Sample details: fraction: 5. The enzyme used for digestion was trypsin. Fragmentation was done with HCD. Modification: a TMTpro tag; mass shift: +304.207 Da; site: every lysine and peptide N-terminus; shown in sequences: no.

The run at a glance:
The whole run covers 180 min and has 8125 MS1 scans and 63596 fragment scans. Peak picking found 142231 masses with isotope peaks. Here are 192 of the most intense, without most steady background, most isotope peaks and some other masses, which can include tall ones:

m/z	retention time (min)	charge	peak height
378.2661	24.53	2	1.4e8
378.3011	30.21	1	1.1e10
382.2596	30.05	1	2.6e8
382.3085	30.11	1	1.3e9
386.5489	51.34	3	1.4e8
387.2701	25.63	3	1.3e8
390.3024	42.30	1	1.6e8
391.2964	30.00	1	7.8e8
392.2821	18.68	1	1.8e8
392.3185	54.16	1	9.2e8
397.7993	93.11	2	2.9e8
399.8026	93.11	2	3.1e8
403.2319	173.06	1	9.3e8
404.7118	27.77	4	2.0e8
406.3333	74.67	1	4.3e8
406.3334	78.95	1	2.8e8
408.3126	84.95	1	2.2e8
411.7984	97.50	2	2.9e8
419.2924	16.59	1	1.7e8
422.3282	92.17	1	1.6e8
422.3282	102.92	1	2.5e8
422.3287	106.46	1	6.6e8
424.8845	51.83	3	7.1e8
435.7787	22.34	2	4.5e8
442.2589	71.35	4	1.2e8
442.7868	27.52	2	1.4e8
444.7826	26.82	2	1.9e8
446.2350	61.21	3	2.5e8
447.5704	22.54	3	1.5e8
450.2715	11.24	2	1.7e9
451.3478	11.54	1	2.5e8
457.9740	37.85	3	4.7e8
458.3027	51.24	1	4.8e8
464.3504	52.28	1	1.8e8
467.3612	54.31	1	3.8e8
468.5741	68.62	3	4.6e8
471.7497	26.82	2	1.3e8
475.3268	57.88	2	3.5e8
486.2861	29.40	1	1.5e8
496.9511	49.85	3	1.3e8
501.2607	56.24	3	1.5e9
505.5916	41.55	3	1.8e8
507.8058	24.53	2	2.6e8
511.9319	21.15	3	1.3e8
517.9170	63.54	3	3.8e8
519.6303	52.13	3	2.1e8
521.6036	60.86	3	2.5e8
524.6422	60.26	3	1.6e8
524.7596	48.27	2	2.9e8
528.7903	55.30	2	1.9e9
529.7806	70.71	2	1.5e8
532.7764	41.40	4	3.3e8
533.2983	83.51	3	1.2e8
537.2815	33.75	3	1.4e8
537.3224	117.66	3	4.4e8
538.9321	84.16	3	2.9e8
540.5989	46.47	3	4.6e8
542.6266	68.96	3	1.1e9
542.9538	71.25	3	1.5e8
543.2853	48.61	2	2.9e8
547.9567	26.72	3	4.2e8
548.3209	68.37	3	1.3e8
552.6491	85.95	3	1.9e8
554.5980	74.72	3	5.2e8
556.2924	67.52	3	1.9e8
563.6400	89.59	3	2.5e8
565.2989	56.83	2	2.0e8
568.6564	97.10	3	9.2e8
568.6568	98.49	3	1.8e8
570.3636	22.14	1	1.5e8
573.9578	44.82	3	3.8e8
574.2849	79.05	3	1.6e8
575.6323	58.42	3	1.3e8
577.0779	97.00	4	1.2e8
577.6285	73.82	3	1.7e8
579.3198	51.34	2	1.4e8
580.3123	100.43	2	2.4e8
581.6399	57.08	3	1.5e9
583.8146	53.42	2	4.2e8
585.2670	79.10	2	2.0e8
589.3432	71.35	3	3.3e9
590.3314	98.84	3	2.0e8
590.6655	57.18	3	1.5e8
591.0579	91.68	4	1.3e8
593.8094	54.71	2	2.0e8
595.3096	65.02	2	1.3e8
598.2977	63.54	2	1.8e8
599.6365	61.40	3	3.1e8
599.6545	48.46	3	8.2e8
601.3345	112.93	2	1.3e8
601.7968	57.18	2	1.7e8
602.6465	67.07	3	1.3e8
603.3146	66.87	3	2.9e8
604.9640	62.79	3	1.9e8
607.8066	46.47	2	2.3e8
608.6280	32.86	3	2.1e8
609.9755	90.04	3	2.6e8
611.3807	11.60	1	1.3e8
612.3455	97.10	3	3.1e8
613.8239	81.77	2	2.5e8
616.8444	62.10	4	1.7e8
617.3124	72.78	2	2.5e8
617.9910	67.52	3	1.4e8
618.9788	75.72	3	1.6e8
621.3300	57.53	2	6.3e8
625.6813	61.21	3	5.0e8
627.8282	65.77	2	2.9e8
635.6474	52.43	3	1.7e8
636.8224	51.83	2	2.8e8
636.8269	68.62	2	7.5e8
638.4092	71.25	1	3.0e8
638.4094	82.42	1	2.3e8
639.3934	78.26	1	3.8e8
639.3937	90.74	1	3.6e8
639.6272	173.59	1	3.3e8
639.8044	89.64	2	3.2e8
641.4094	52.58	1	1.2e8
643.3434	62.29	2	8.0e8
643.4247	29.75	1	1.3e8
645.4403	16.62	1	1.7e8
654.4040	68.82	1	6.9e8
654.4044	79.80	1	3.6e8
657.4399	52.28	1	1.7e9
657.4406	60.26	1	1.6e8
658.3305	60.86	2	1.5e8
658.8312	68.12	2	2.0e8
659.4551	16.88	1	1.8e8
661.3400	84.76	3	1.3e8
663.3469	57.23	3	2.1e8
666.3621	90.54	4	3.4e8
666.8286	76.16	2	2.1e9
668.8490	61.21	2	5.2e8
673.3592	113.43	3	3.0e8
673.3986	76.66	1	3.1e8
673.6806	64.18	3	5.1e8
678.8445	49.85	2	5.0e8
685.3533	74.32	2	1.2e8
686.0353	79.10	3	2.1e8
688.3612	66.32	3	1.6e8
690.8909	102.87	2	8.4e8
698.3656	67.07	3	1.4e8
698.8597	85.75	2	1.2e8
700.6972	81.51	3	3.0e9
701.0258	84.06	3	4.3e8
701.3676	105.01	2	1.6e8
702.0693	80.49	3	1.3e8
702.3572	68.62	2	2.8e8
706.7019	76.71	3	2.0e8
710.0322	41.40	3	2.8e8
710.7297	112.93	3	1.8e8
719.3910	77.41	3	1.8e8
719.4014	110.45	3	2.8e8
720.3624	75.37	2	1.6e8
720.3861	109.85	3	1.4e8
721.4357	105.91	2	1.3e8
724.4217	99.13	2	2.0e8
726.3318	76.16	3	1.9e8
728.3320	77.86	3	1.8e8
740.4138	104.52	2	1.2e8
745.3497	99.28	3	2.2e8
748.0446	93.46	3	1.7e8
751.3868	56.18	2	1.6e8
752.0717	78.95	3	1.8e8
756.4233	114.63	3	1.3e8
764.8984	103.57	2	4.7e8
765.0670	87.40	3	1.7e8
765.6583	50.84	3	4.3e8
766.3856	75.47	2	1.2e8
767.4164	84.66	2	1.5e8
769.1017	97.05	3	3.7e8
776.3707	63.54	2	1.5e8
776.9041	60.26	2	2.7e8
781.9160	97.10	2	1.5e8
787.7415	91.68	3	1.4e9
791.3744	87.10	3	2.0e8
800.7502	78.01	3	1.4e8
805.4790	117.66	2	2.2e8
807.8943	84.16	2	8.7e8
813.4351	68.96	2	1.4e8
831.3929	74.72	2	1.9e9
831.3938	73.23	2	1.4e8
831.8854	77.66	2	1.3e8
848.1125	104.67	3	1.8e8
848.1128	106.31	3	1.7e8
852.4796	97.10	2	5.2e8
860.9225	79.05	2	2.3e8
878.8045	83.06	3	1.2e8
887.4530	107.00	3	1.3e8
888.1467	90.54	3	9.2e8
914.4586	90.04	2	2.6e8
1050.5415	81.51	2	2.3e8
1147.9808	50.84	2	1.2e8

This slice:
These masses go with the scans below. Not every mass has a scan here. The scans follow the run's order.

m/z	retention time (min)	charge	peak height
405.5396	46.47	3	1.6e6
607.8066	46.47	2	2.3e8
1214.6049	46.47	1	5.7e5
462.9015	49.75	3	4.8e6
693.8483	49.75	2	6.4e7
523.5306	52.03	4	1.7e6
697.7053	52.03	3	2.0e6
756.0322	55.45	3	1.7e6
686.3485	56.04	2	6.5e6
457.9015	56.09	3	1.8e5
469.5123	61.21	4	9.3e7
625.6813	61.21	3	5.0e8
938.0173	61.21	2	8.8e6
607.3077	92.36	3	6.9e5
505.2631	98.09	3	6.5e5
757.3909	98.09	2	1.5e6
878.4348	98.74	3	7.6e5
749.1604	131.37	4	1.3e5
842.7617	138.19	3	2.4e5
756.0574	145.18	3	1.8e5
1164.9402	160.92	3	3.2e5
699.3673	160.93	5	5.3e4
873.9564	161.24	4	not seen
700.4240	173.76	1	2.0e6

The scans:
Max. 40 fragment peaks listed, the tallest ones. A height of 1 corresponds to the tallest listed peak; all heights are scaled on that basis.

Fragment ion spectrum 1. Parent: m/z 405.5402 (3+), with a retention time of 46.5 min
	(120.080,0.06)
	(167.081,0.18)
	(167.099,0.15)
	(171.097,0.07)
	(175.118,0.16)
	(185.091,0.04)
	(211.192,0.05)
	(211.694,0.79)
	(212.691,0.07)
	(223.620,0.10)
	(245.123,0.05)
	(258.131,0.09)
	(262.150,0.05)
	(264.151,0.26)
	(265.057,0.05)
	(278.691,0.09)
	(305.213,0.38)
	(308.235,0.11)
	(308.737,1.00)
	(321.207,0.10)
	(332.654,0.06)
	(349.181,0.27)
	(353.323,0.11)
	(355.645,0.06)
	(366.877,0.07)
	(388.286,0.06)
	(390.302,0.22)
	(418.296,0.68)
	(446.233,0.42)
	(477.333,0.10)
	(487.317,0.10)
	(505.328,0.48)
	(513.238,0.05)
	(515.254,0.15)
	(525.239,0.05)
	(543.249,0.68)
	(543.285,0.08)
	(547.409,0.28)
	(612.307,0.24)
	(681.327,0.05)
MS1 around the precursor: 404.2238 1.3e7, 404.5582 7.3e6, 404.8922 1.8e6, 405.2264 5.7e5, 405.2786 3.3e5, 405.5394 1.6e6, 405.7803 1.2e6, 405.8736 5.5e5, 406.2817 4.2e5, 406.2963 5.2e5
Top hit: LSPS[Phospho]PSSR
Est. probability: 99%
Also possible: nothing close
Assigned peaks: y1 (175.12), y4^2 (223.62), y2-NH3 (245.12), y5-H3PO4^2 (258.13), y2 (262.15), whole tag (305.21), y3 (349.18), y6^2 (355.65), a1 (390.30), b1 (418.30), y4 (446.23), a2 (477.33), b2-H2O (487.32), b2 (505.33), y5-H3PO4 (515.25), y6-H3PO4 (612.31)

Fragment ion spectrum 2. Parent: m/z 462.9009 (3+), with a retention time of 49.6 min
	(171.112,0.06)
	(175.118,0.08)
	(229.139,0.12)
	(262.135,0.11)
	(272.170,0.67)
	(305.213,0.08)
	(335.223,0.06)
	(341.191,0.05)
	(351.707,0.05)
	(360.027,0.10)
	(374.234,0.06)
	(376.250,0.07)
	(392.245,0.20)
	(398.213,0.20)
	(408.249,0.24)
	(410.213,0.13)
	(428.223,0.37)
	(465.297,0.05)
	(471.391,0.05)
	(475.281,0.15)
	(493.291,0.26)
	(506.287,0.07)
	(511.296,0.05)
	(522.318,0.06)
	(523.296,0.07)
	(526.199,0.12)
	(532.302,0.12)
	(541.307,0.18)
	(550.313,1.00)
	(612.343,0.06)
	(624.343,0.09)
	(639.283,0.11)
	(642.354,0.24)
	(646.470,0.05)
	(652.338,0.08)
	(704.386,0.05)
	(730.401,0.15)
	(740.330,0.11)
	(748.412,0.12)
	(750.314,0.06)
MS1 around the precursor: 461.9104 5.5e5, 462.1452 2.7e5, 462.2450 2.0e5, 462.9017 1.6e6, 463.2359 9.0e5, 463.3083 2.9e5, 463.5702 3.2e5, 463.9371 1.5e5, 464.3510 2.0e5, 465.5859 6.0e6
Top hit: STGPTLSS[Phospho]PR
Est. probability: 98%
Also possible: nothing close
Assigned peaks: y1 (175.12), y2 (272.17), whole tag (305.21), y3-H3PO4 (341.19), b1 (392.25), y4-H3PO4 (428.22), a2 (465.30), b2-H2O (475.28), b2 (493.29), a3 (522.32), y4 (526.20), b3-H2O (532.30), y5-H3PO4 (541.31), b3 (550.31), y5 (639.28), y6-H3PO4 (642.35), b5-H2O (730.40), y6 (740.33), b5 (748.41)

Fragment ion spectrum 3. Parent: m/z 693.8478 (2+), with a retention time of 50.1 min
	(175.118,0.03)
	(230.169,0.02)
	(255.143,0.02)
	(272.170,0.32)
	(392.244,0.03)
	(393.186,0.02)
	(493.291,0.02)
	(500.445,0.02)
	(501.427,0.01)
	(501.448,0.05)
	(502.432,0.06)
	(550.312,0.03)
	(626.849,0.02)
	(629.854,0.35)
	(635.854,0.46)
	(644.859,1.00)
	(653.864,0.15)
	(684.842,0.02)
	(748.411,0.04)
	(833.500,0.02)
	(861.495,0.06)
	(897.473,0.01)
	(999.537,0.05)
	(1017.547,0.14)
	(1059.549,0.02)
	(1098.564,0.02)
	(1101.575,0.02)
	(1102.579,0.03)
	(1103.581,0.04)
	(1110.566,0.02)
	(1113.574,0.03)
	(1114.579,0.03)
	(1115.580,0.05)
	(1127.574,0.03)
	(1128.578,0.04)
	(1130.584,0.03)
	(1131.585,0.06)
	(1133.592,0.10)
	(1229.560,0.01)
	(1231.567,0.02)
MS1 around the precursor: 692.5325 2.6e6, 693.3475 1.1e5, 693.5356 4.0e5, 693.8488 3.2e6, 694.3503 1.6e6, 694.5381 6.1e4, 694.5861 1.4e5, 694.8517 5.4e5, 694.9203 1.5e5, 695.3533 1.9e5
The same neutral mass as scan 2, at another charge and at about the same time. Shared peaks include that scan's b1, b2, b3, b5, y1 and y2.
Top hit: STGPTLSS[Phospho]PR
Est. probability: 90%
Also possible: STGPTLS[Phospho]SPR 5%
Localization is not certain.
Assigned peaks under the best match: y1 (175.12), y2-NH3 (255.14), y2 (272.17), b1 (392.24), b2 (493.29), b3 (550.31), prec-H3PO4^2 (644.86), prec-H2O^2 (684.84), b5 (748.41), a6 (833.50), b6 (861.50), y9-H3PO4 (897.47), b8-H3PO4 (1017.55)

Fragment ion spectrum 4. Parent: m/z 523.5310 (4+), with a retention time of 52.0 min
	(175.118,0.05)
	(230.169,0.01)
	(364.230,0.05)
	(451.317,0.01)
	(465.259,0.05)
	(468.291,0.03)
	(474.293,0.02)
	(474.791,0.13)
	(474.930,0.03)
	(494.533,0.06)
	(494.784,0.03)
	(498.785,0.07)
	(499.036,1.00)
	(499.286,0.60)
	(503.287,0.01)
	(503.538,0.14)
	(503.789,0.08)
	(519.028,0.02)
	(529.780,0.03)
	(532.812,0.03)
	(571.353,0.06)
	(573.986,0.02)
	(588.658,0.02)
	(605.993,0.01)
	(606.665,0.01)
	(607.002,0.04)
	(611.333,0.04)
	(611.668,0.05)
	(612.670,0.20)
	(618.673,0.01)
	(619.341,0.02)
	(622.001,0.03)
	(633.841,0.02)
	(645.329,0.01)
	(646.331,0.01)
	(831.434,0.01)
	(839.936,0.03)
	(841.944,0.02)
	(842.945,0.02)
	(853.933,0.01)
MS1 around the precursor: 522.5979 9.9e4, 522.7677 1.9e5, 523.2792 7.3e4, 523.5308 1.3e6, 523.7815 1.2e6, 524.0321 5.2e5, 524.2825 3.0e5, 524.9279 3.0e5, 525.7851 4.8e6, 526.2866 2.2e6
Top hit: KES[Phospho]ESDRPSLVR
Est. probability: 85%
Also possible: nothing close
Assigned peaks: y1 (175.12), y6^2 (364.23), y8^2 (465.26), b3-H3PO4^2 (468.29), prec-H3PO4^4 (499.04), prec-H3PO4^4 isotope (499.29), prec-H2O^4 (519.03), y9^2 (529.78), b4-H3PO4^2 (532.81), y5 (571.35), b6-H3PO4^2 (633.84)

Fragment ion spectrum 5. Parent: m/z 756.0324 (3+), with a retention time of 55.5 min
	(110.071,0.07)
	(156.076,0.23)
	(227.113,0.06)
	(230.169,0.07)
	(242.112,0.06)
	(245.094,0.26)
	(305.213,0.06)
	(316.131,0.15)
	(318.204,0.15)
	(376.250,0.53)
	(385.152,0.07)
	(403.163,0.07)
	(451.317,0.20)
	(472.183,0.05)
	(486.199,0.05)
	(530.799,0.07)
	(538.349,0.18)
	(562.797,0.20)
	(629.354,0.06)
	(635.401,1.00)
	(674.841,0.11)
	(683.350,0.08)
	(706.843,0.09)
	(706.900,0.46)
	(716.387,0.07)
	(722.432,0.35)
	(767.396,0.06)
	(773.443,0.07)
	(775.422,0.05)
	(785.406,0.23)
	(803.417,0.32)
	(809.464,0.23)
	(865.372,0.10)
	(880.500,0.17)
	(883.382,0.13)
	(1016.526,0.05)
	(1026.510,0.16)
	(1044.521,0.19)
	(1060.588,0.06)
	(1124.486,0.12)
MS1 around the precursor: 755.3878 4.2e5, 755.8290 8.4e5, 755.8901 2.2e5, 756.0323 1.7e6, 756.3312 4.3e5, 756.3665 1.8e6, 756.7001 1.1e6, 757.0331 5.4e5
Top hit: APSS[Phospho]SSPGSPM[Oxidation]ASSPSK
Est. probability: 35%
Also possible: APS[Phospho]SSSPGSPM[Oxidation]ASSPSK 30%; APSSSS[Phospho]PGSPM[Oxidation]ASSPSK 20%; APSSS[Phospho]SPGSPM[Oxidation]ASSPSK 10%
Localization is not certain.
Assigned peaks under the best match: internal SPG (242.11), internal PM[Oxidation] (245.09), whole tag (305.21), internal PM[Oxidation]A (316.13), y3^2 (318.20), b1 (376.25), internal SPM[Oxidation]A (403.16), y1 (451.32), internal PGSPM[Oxidation] (486.20), y8-CH4SO^2 (530.80), y2 (538.35), y8^2 (562.80), b4-H3PO4 (629.35), y3 (635.40), y11-NH3^2 (674.84), y11^2 (683.35), b5-H3PO4 (716.39), y4 (722.43), b6-H3PO4 (803.42), y5 (809.46), y6 (880.50), b6-H2O (883.38), b9-H3PO4 (1044.52), y8-CH4SO (1060.59), b9-H2O (1124.49)

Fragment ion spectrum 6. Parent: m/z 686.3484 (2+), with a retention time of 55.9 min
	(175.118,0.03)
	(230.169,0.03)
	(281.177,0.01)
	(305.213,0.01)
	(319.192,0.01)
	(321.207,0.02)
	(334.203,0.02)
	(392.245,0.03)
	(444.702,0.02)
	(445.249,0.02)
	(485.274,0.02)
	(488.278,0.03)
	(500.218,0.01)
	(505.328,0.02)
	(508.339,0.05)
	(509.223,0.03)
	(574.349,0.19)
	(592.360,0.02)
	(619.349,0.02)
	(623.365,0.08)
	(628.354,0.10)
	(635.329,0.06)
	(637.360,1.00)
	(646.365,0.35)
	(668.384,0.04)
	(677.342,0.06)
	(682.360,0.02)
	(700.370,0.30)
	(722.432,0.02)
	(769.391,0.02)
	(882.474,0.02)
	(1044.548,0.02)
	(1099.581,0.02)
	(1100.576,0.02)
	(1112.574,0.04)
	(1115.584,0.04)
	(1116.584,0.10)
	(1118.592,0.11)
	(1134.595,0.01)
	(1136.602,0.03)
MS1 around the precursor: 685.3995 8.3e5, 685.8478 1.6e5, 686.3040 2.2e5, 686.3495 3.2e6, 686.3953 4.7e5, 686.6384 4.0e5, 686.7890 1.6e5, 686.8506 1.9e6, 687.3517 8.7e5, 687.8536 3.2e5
Top hit: SLS[Phospho]PGTGGGVR
Est. probability: 85%
Also possible: SLSPGT[Phospho]GGGVR 10%
Localization is not certain.
Assigned peaks under the best match: y1 (175.12), whole tag (305.21), b1 (392.25), y5 (445.25), b2 (505.33), b3-H3PO4 (574.35), prec-H3PO4^2 (637.36), prec-H2O^2 (677.34), y8-H2O (682.36), y8 (700.37), y10-H3PO4 (882.47)

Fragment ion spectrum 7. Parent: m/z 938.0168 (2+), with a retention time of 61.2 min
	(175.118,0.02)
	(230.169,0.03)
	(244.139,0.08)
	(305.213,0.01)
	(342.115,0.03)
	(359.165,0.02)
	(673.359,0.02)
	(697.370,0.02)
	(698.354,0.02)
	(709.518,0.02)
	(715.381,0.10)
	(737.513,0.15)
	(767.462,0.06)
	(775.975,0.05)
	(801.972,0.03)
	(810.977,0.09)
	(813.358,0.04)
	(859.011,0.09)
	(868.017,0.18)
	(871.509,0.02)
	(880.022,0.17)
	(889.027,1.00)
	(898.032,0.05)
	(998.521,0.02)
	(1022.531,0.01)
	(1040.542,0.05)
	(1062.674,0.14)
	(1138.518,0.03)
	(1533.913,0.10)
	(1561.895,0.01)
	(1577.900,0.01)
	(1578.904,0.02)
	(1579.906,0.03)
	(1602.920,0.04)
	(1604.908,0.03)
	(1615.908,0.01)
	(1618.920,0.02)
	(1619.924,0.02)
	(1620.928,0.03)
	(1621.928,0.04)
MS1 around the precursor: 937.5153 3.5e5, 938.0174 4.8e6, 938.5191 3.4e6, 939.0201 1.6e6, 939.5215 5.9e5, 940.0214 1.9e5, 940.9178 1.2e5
Top hit: KPIDSLRDS[Phospho]R
Est. probability: 98%
Also possible: nothing close
Assigned peaks: y1 (175.12), y2-H3PO4 (244.14), whole tag (305.21), y2 (342.12), y3-H3PO4 (359.17), a1 (709.52), y6-H3PO4 (715.38), b1 (737.51), b8^2 (767.46), b9-H3PO4^2 (801.97), y6 (813.36), prec-H3PO4^2 (889.03), y9-H3PO4 (1040.54), b4 (1062.67), y9 (1138.52), b8 (1533.91)

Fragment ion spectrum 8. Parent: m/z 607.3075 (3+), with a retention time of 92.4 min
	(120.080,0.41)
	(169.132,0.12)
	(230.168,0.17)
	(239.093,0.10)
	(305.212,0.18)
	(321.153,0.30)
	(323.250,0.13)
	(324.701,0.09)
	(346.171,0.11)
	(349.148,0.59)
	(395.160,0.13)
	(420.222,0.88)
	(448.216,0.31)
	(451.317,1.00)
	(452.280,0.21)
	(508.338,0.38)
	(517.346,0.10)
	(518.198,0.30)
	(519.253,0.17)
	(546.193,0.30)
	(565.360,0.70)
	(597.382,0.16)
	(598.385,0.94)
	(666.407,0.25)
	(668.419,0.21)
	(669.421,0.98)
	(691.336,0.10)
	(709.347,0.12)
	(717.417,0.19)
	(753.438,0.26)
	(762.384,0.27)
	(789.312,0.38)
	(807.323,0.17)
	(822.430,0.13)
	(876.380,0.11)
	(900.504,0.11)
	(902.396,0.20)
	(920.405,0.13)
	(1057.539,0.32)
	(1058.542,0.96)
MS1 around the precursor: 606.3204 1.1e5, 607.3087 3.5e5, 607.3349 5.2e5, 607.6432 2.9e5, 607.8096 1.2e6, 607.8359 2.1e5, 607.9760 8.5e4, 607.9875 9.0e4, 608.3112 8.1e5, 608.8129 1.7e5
Top hit: M[Oxidation]S[Phospho]STIFSTGGK
Est. probability: 85%
Also possible: M[Oxidation]SS[Phospho]TIFSTGGK 10%
Localization is not certain.
Assigned peaks under the best match: immonium F (120.08), whole tag (305.21), y4-H2O^2 (324.70), y1 (451.32), y2 (508.34), y3 (565.36), y4 (666.41), b4-H3PO4 (709.35), y5 (753.44), b4-H2O (789.31), b4 (807.32), b5-H3PO4 (822.43), y6 (900.50), b5-H2O (902.40), b5 (920.41)

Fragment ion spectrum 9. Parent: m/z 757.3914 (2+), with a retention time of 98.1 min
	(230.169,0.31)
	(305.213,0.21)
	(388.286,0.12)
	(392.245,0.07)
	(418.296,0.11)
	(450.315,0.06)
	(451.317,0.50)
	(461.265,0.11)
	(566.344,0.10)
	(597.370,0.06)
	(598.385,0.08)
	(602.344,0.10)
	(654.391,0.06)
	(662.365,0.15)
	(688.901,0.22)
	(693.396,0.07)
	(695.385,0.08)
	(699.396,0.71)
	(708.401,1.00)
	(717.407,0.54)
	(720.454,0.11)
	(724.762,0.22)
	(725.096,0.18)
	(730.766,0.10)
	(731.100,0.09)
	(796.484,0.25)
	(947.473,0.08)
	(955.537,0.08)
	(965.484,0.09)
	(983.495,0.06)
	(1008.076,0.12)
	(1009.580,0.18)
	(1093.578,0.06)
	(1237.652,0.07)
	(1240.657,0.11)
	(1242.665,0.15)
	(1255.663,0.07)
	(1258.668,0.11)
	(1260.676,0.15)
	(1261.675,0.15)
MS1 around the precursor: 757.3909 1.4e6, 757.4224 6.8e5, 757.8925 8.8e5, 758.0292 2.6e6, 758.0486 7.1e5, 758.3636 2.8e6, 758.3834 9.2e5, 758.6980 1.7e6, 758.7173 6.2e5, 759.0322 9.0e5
Top hit: SS[Phospho]FLEDK
Est. probability: 95%
Also possible: nothing close
Assigned peaks: whole tag (305.21), b1 (392.25), y1 (451.32), b2-H3PO4 (461.27), y2 (566.34), y3 (695.39), prec-H3PO4^2 (708.40), y5 (955.54), b6-H3PO4 (965.48)

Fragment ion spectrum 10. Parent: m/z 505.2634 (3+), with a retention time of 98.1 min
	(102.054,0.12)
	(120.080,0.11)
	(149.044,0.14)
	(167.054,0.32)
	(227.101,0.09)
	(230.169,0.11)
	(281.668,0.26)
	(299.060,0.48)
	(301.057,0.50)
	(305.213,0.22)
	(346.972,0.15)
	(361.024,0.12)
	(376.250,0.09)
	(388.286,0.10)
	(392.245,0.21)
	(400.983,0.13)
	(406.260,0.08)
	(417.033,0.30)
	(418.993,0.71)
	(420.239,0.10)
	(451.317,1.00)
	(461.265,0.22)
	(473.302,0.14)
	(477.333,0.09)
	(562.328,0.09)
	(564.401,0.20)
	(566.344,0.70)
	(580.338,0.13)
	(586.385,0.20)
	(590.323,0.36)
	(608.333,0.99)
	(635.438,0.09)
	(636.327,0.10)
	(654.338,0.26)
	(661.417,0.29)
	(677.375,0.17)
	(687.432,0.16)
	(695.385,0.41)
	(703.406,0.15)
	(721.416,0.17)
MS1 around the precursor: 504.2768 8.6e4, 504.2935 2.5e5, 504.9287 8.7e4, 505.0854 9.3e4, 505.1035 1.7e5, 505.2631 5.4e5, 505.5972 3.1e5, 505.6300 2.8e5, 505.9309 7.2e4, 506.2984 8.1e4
The same neutral mass as scan 9, at another charge and at about the same time. The peaks in common include scan 9's b1, y1, y2 and y3.
Top hit: SS[Phospho]FLEDK
Est. probability: 98%
Also possible: nothing close
Assigned peaks: immonium E (102.05), immonium F (120.08), whole tag (305.21), b1 (392.25), y1 (451.32), b2-H3PO4 (461.27), y2 (566.34), b3-H3PO4 (608.33), y3-H2O (677.38), y3 (695.39), b4-H3PO4 (721.42)

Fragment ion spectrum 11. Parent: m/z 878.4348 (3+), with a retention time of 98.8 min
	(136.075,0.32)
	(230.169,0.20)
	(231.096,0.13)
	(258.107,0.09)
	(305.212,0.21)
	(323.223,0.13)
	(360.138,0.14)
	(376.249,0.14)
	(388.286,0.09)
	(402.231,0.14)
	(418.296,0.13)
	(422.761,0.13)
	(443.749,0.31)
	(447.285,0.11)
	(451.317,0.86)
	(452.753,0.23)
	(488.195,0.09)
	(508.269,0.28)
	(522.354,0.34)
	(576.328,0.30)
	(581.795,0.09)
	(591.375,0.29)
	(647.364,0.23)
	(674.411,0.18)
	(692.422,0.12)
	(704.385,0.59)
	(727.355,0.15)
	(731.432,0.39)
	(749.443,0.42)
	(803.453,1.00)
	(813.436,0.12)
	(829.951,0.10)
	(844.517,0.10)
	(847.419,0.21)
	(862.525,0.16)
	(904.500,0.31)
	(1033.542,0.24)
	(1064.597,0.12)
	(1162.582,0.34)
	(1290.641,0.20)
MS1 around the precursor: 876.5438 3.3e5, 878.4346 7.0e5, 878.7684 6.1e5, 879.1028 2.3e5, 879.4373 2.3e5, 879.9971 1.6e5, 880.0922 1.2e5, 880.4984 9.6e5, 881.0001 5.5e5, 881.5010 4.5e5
Top hit: AAEAGVTEEQYGYLGTS[Phospho]AK
Est. probability: 95%
Also possible: nothing close
Assigned peaks: immonium Y (136.08), internal TE (231.10), internal EQ (258.11), whole tag (305.21), internal TEE (360.14), b1 (376.25), b2 (447.29), y1 (451.32), internal TEEQ (488.20), y2 (522.35), b3 (576.33), y8-H2O^2 (581.80), y3-H3PO4 (591.38), b4 (647.36), y4-H3PO4 (692.42), b5 (704.39), y10-H2O^2 (727.36), y5-H3PO4 (749.44), b6 (803.45), y5 (847.42), y6-H3PO4 (862.53), b7 (904.50), b8 (1033.54), b9 (1162.58), b10 (1290.64)

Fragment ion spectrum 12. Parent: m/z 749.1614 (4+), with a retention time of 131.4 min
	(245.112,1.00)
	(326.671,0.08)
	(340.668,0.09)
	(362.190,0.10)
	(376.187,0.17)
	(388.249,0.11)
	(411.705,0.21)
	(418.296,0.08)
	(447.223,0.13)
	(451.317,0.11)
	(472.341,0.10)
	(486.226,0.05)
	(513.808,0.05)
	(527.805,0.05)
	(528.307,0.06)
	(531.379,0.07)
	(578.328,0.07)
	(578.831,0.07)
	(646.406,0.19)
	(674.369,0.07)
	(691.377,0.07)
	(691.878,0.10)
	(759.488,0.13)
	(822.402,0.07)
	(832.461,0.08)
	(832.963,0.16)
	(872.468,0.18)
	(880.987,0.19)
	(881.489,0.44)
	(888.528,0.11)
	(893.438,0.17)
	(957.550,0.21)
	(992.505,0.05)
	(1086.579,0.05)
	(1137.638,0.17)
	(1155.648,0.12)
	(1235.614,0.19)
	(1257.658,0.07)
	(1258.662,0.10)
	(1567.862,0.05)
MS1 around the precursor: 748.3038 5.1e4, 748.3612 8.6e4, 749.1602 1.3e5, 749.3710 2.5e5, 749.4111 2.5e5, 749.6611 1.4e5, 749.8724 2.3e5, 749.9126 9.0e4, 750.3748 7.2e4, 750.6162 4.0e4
Top hit: T[Phospho]PPAAAVLGAPPPLVTAGGVPTPPAHPR
Est. probability: 90%
Also possible: nothing close
Assigned peaks: b1 (486.23), y6 (674.37), b5 (822.40), y17^2 (832.46), y17^2 isotope (832.96), y8 (872.47), y18^2 (880.99), b6 (893.44), b7 (992.51), y13 (1257.66), y13 isotope (1258.66)

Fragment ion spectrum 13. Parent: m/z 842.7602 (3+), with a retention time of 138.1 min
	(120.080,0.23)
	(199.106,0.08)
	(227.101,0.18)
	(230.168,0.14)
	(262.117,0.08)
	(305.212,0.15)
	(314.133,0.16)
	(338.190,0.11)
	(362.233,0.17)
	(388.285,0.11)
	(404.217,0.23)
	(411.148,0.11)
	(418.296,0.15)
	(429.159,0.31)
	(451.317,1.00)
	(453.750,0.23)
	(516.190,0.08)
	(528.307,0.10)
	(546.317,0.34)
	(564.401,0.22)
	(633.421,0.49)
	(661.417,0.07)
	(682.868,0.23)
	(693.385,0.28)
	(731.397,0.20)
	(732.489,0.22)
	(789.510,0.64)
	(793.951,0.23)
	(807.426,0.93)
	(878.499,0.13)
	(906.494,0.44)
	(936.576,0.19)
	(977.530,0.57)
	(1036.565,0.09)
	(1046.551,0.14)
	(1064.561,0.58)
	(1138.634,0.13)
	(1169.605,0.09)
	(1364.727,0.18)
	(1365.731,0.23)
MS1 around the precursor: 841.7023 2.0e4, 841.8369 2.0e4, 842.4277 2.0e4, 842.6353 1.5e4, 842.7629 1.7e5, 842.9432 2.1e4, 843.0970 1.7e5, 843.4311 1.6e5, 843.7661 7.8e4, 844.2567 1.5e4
Top hit: GPSFNVASPESDFGVS[Phospho]LK
Est. probability: 99%
Also possible: nothing close
Assigned peaks: immonium F (120.08), internal PE-CO (199.11), internal PE (227.10), internal FN (262.12), whole tag (305.21), internal SPE (314.13), b1 (362.23), internal PESD (429.16), y1 (451.32), b3-H2O (528.31), b3 (546.32), y2 (564.40), y3-H3PO4 (633.42), y10-H3PO4^2 (682.87), b4 (693.39), y3 (731.40), y4-H3PO4 (732.49), y5-H3PO4 (789.51), b5 (807.43), a6 (878.50), b6 (906.49), y6-H3PO4 (936.58), b7 (977.53), a8 (1036.57), b8-H2O (1046.55), b8 (1064.56), y8-H3PO4 (1138.63), y10-H3PO4 (1364.73), y10-H3PO4 isotope (1365.73)

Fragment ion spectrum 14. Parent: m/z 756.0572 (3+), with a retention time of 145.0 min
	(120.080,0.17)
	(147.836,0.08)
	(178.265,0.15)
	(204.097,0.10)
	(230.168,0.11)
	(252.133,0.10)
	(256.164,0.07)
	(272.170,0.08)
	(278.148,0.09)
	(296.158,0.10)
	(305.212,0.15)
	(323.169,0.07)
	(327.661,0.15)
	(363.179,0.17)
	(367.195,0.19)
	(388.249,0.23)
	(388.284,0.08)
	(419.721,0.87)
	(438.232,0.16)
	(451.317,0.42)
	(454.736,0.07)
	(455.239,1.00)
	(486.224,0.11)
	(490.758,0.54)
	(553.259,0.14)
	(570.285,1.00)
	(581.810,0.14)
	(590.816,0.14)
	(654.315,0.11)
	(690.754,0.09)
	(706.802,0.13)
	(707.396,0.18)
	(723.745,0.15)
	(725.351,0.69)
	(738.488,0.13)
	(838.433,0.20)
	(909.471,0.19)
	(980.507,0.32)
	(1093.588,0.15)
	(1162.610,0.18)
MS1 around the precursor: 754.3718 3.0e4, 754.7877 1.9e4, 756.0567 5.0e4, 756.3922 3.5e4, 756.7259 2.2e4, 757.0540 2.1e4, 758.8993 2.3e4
Top hit: T[Phospho]PAALAALSLTGSGTPPTAAN
Est. probability: 90%
Also possible: nothing close
Assigned peaks: y2 (204.10), internal AAL (256.16), internal TPP-H2O (278.15), internal TPP (296.16), whole tag (305.21), internal PPTA (367.20), internal PPTAA (438.23), b1 (486.22), y6-NH3 (553.26), y6 (570.29), b3 (654.32), b4 (725.35), b5 (838.43), b6 (909.47), b7 (980.51), b8 (1093.59), b9-H2O (1162.61)

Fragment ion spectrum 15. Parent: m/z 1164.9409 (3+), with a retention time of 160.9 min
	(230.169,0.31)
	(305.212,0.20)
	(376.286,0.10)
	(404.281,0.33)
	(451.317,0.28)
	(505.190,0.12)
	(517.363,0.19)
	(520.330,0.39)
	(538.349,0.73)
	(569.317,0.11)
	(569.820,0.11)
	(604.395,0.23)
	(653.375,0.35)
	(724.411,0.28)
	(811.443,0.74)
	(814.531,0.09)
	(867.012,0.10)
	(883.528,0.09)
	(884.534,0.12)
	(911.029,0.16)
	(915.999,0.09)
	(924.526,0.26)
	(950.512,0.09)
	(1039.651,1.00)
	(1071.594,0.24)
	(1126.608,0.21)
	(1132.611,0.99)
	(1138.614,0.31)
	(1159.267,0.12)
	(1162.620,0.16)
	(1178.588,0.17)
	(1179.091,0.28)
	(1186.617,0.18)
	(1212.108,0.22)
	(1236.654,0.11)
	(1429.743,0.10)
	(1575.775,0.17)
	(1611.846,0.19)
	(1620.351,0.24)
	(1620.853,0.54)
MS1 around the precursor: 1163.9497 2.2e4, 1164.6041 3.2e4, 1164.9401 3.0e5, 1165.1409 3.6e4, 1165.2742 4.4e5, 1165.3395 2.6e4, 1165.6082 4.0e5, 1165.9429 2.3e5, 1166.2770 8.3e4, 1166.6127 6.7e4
Top hit: VLSPLRS[Phospho]PPLLGSESPYEDFLSADSK
Est. probability: 99%
Also possible: nothing close
Assigned peaks: whole tag (305.21), a1 (376.29), b1 (404.28), y1 (451.32), internal PYED (505.19), b2 (517.36), b7-H3PO4^2 (520.33), y2 (538.35), b7^2 (569.32), b7^2 isotope (569.82), b3 (604.40), y3 (653.38), y4 (724.41), y5 (811.44), b5 (814.53), b14-H3PO4^2 (867.01), b14^2 (916.00), y6 (924.53), b15-H2O^2 (950.51), b7-H3PO4 (1039.65), y7 (1071.59), prec-NH3^3 (1159.27), b19-H3PO4^2 (1162.62), y19^2 (1178.59), y19^2 isotope (1179.09), y8 (1186.62), y11 (1575.78)

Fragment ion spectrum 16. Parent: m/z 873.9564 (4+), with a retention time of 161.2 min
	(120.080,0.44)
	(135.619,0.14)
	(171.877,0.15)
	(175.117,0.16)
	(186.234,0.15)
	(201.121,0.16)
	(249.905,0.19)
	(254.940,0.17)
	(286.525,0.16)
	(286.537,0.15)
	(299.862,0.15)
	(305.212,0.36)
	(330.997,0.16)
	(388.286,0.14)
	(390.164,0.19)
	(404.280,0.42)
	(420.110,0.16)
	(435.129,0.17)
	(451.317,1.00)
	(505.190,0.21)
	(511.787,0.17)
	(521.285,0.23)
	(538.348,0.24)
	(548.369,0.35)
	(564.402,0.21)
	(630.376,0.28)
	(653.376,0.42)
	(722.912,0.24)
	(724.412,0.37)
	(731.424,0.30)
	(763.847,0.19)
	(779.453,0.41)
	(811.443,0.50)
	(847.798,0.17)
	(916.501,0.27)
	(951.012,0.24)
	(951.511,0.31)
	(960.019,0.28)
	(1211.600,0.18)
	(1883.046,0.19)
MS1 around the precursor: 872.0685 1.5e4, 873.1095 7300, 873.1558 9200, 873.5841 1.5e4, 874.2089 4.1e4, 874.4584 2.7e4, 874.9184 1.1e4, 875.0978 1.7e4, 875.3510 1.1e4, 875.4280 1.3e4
Same neutral mass as scan 15, in a different charge state and at about the same time. A modification may sit on another residue here, which would move the fragments between the two sites. The peaks in common include that scan's b1, y1, y2, y3, y4 and y5.
Top hit: VLS[Phospho]PLRSPPLLGSESPYEDFLSADSK
Est. probability: 60%
Also possible: VLSPLRS[Phospho]PPLLGSESPYEDFLSADSK 20%
Localization is not certain.
Assigned peaks under the best match: immonium F (120.08), internal LS (201.12), whole tag (305.21), internal PYE (390.16), b1 (404.28), y1 (451.32), internal PYED (505.19), y2 (538.35), y3 (653.38), b10^2 (722.91), y4 (724.41), b11^2 (779.45), y5 (811.44), b15-NH3^2 (951.01), b15-NH3^2 isotope (951.51), b19^2 (1211.60)

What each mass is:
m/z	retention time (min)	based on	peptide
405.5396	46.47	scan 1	LSPS[Phospho]PSSR
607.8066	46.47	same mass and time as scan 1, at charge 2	LSPS[Phospho]PSSR
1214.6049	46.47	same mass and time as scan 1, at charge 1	LSPS[Phospho]PSSR
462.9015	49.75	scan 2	STGPTLSS[Phospho]PR
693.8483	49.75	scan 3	STGPTLSS[Phospho]PR (site uncertain)
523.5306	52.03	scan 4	KES[Phospho]ESDRPSLVR
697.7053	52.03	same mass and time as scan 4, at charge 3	KES[Phospho]ESDRPSLVR
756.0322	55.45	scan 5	APSS[Phospho]SSPGSPM[Oxidation]ASSPSK (site uncertain)
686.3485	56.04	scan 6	SLS[Phospho]PGTGGGVR (site uncertain)
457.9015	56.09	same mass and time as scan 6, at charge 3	SLS[Phospho]PGTGGGVR (site uncertain)
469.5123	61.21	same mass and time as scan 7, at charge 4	KPIDSLRDS[Phospho]R
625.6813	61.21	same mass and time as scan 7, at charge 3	KPIDSLRDS[Phospho]R
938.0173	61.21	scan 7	KPIDSLRDS[Phospho]R
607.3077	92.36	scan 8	M[Oxidation]S[Phospho]STIFSTGGK (site uncertain)
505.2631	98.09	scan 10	SS[Phospho]FLEDK
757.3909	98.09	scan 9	SS[Phospho]FLEDK
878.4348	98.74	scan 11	AAEAGVTEEQYGYLGTS[Phospho]AK
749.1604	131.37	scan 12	T[Phospho]PPAAAVLGAPPPLVTAGGVPTPPAHPR
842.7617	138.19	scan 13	GPSFNVASPESDFGVS[Phospho]LK
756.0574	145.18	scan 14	T[Phospho]PAALAALSLTGSGTPPTAAN
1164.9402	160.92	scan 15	VLSPLRS[Phospho]PPLLGSESPYEDFLSADSK
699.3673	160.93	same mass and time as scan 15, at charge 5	VLSPLRS[Phospho]PPLLGSESPYEDFLSADSK
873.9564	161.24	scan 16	VLS[Phospho]PLRSPPLLGSESPYEDFLSADSK (site uncertain)
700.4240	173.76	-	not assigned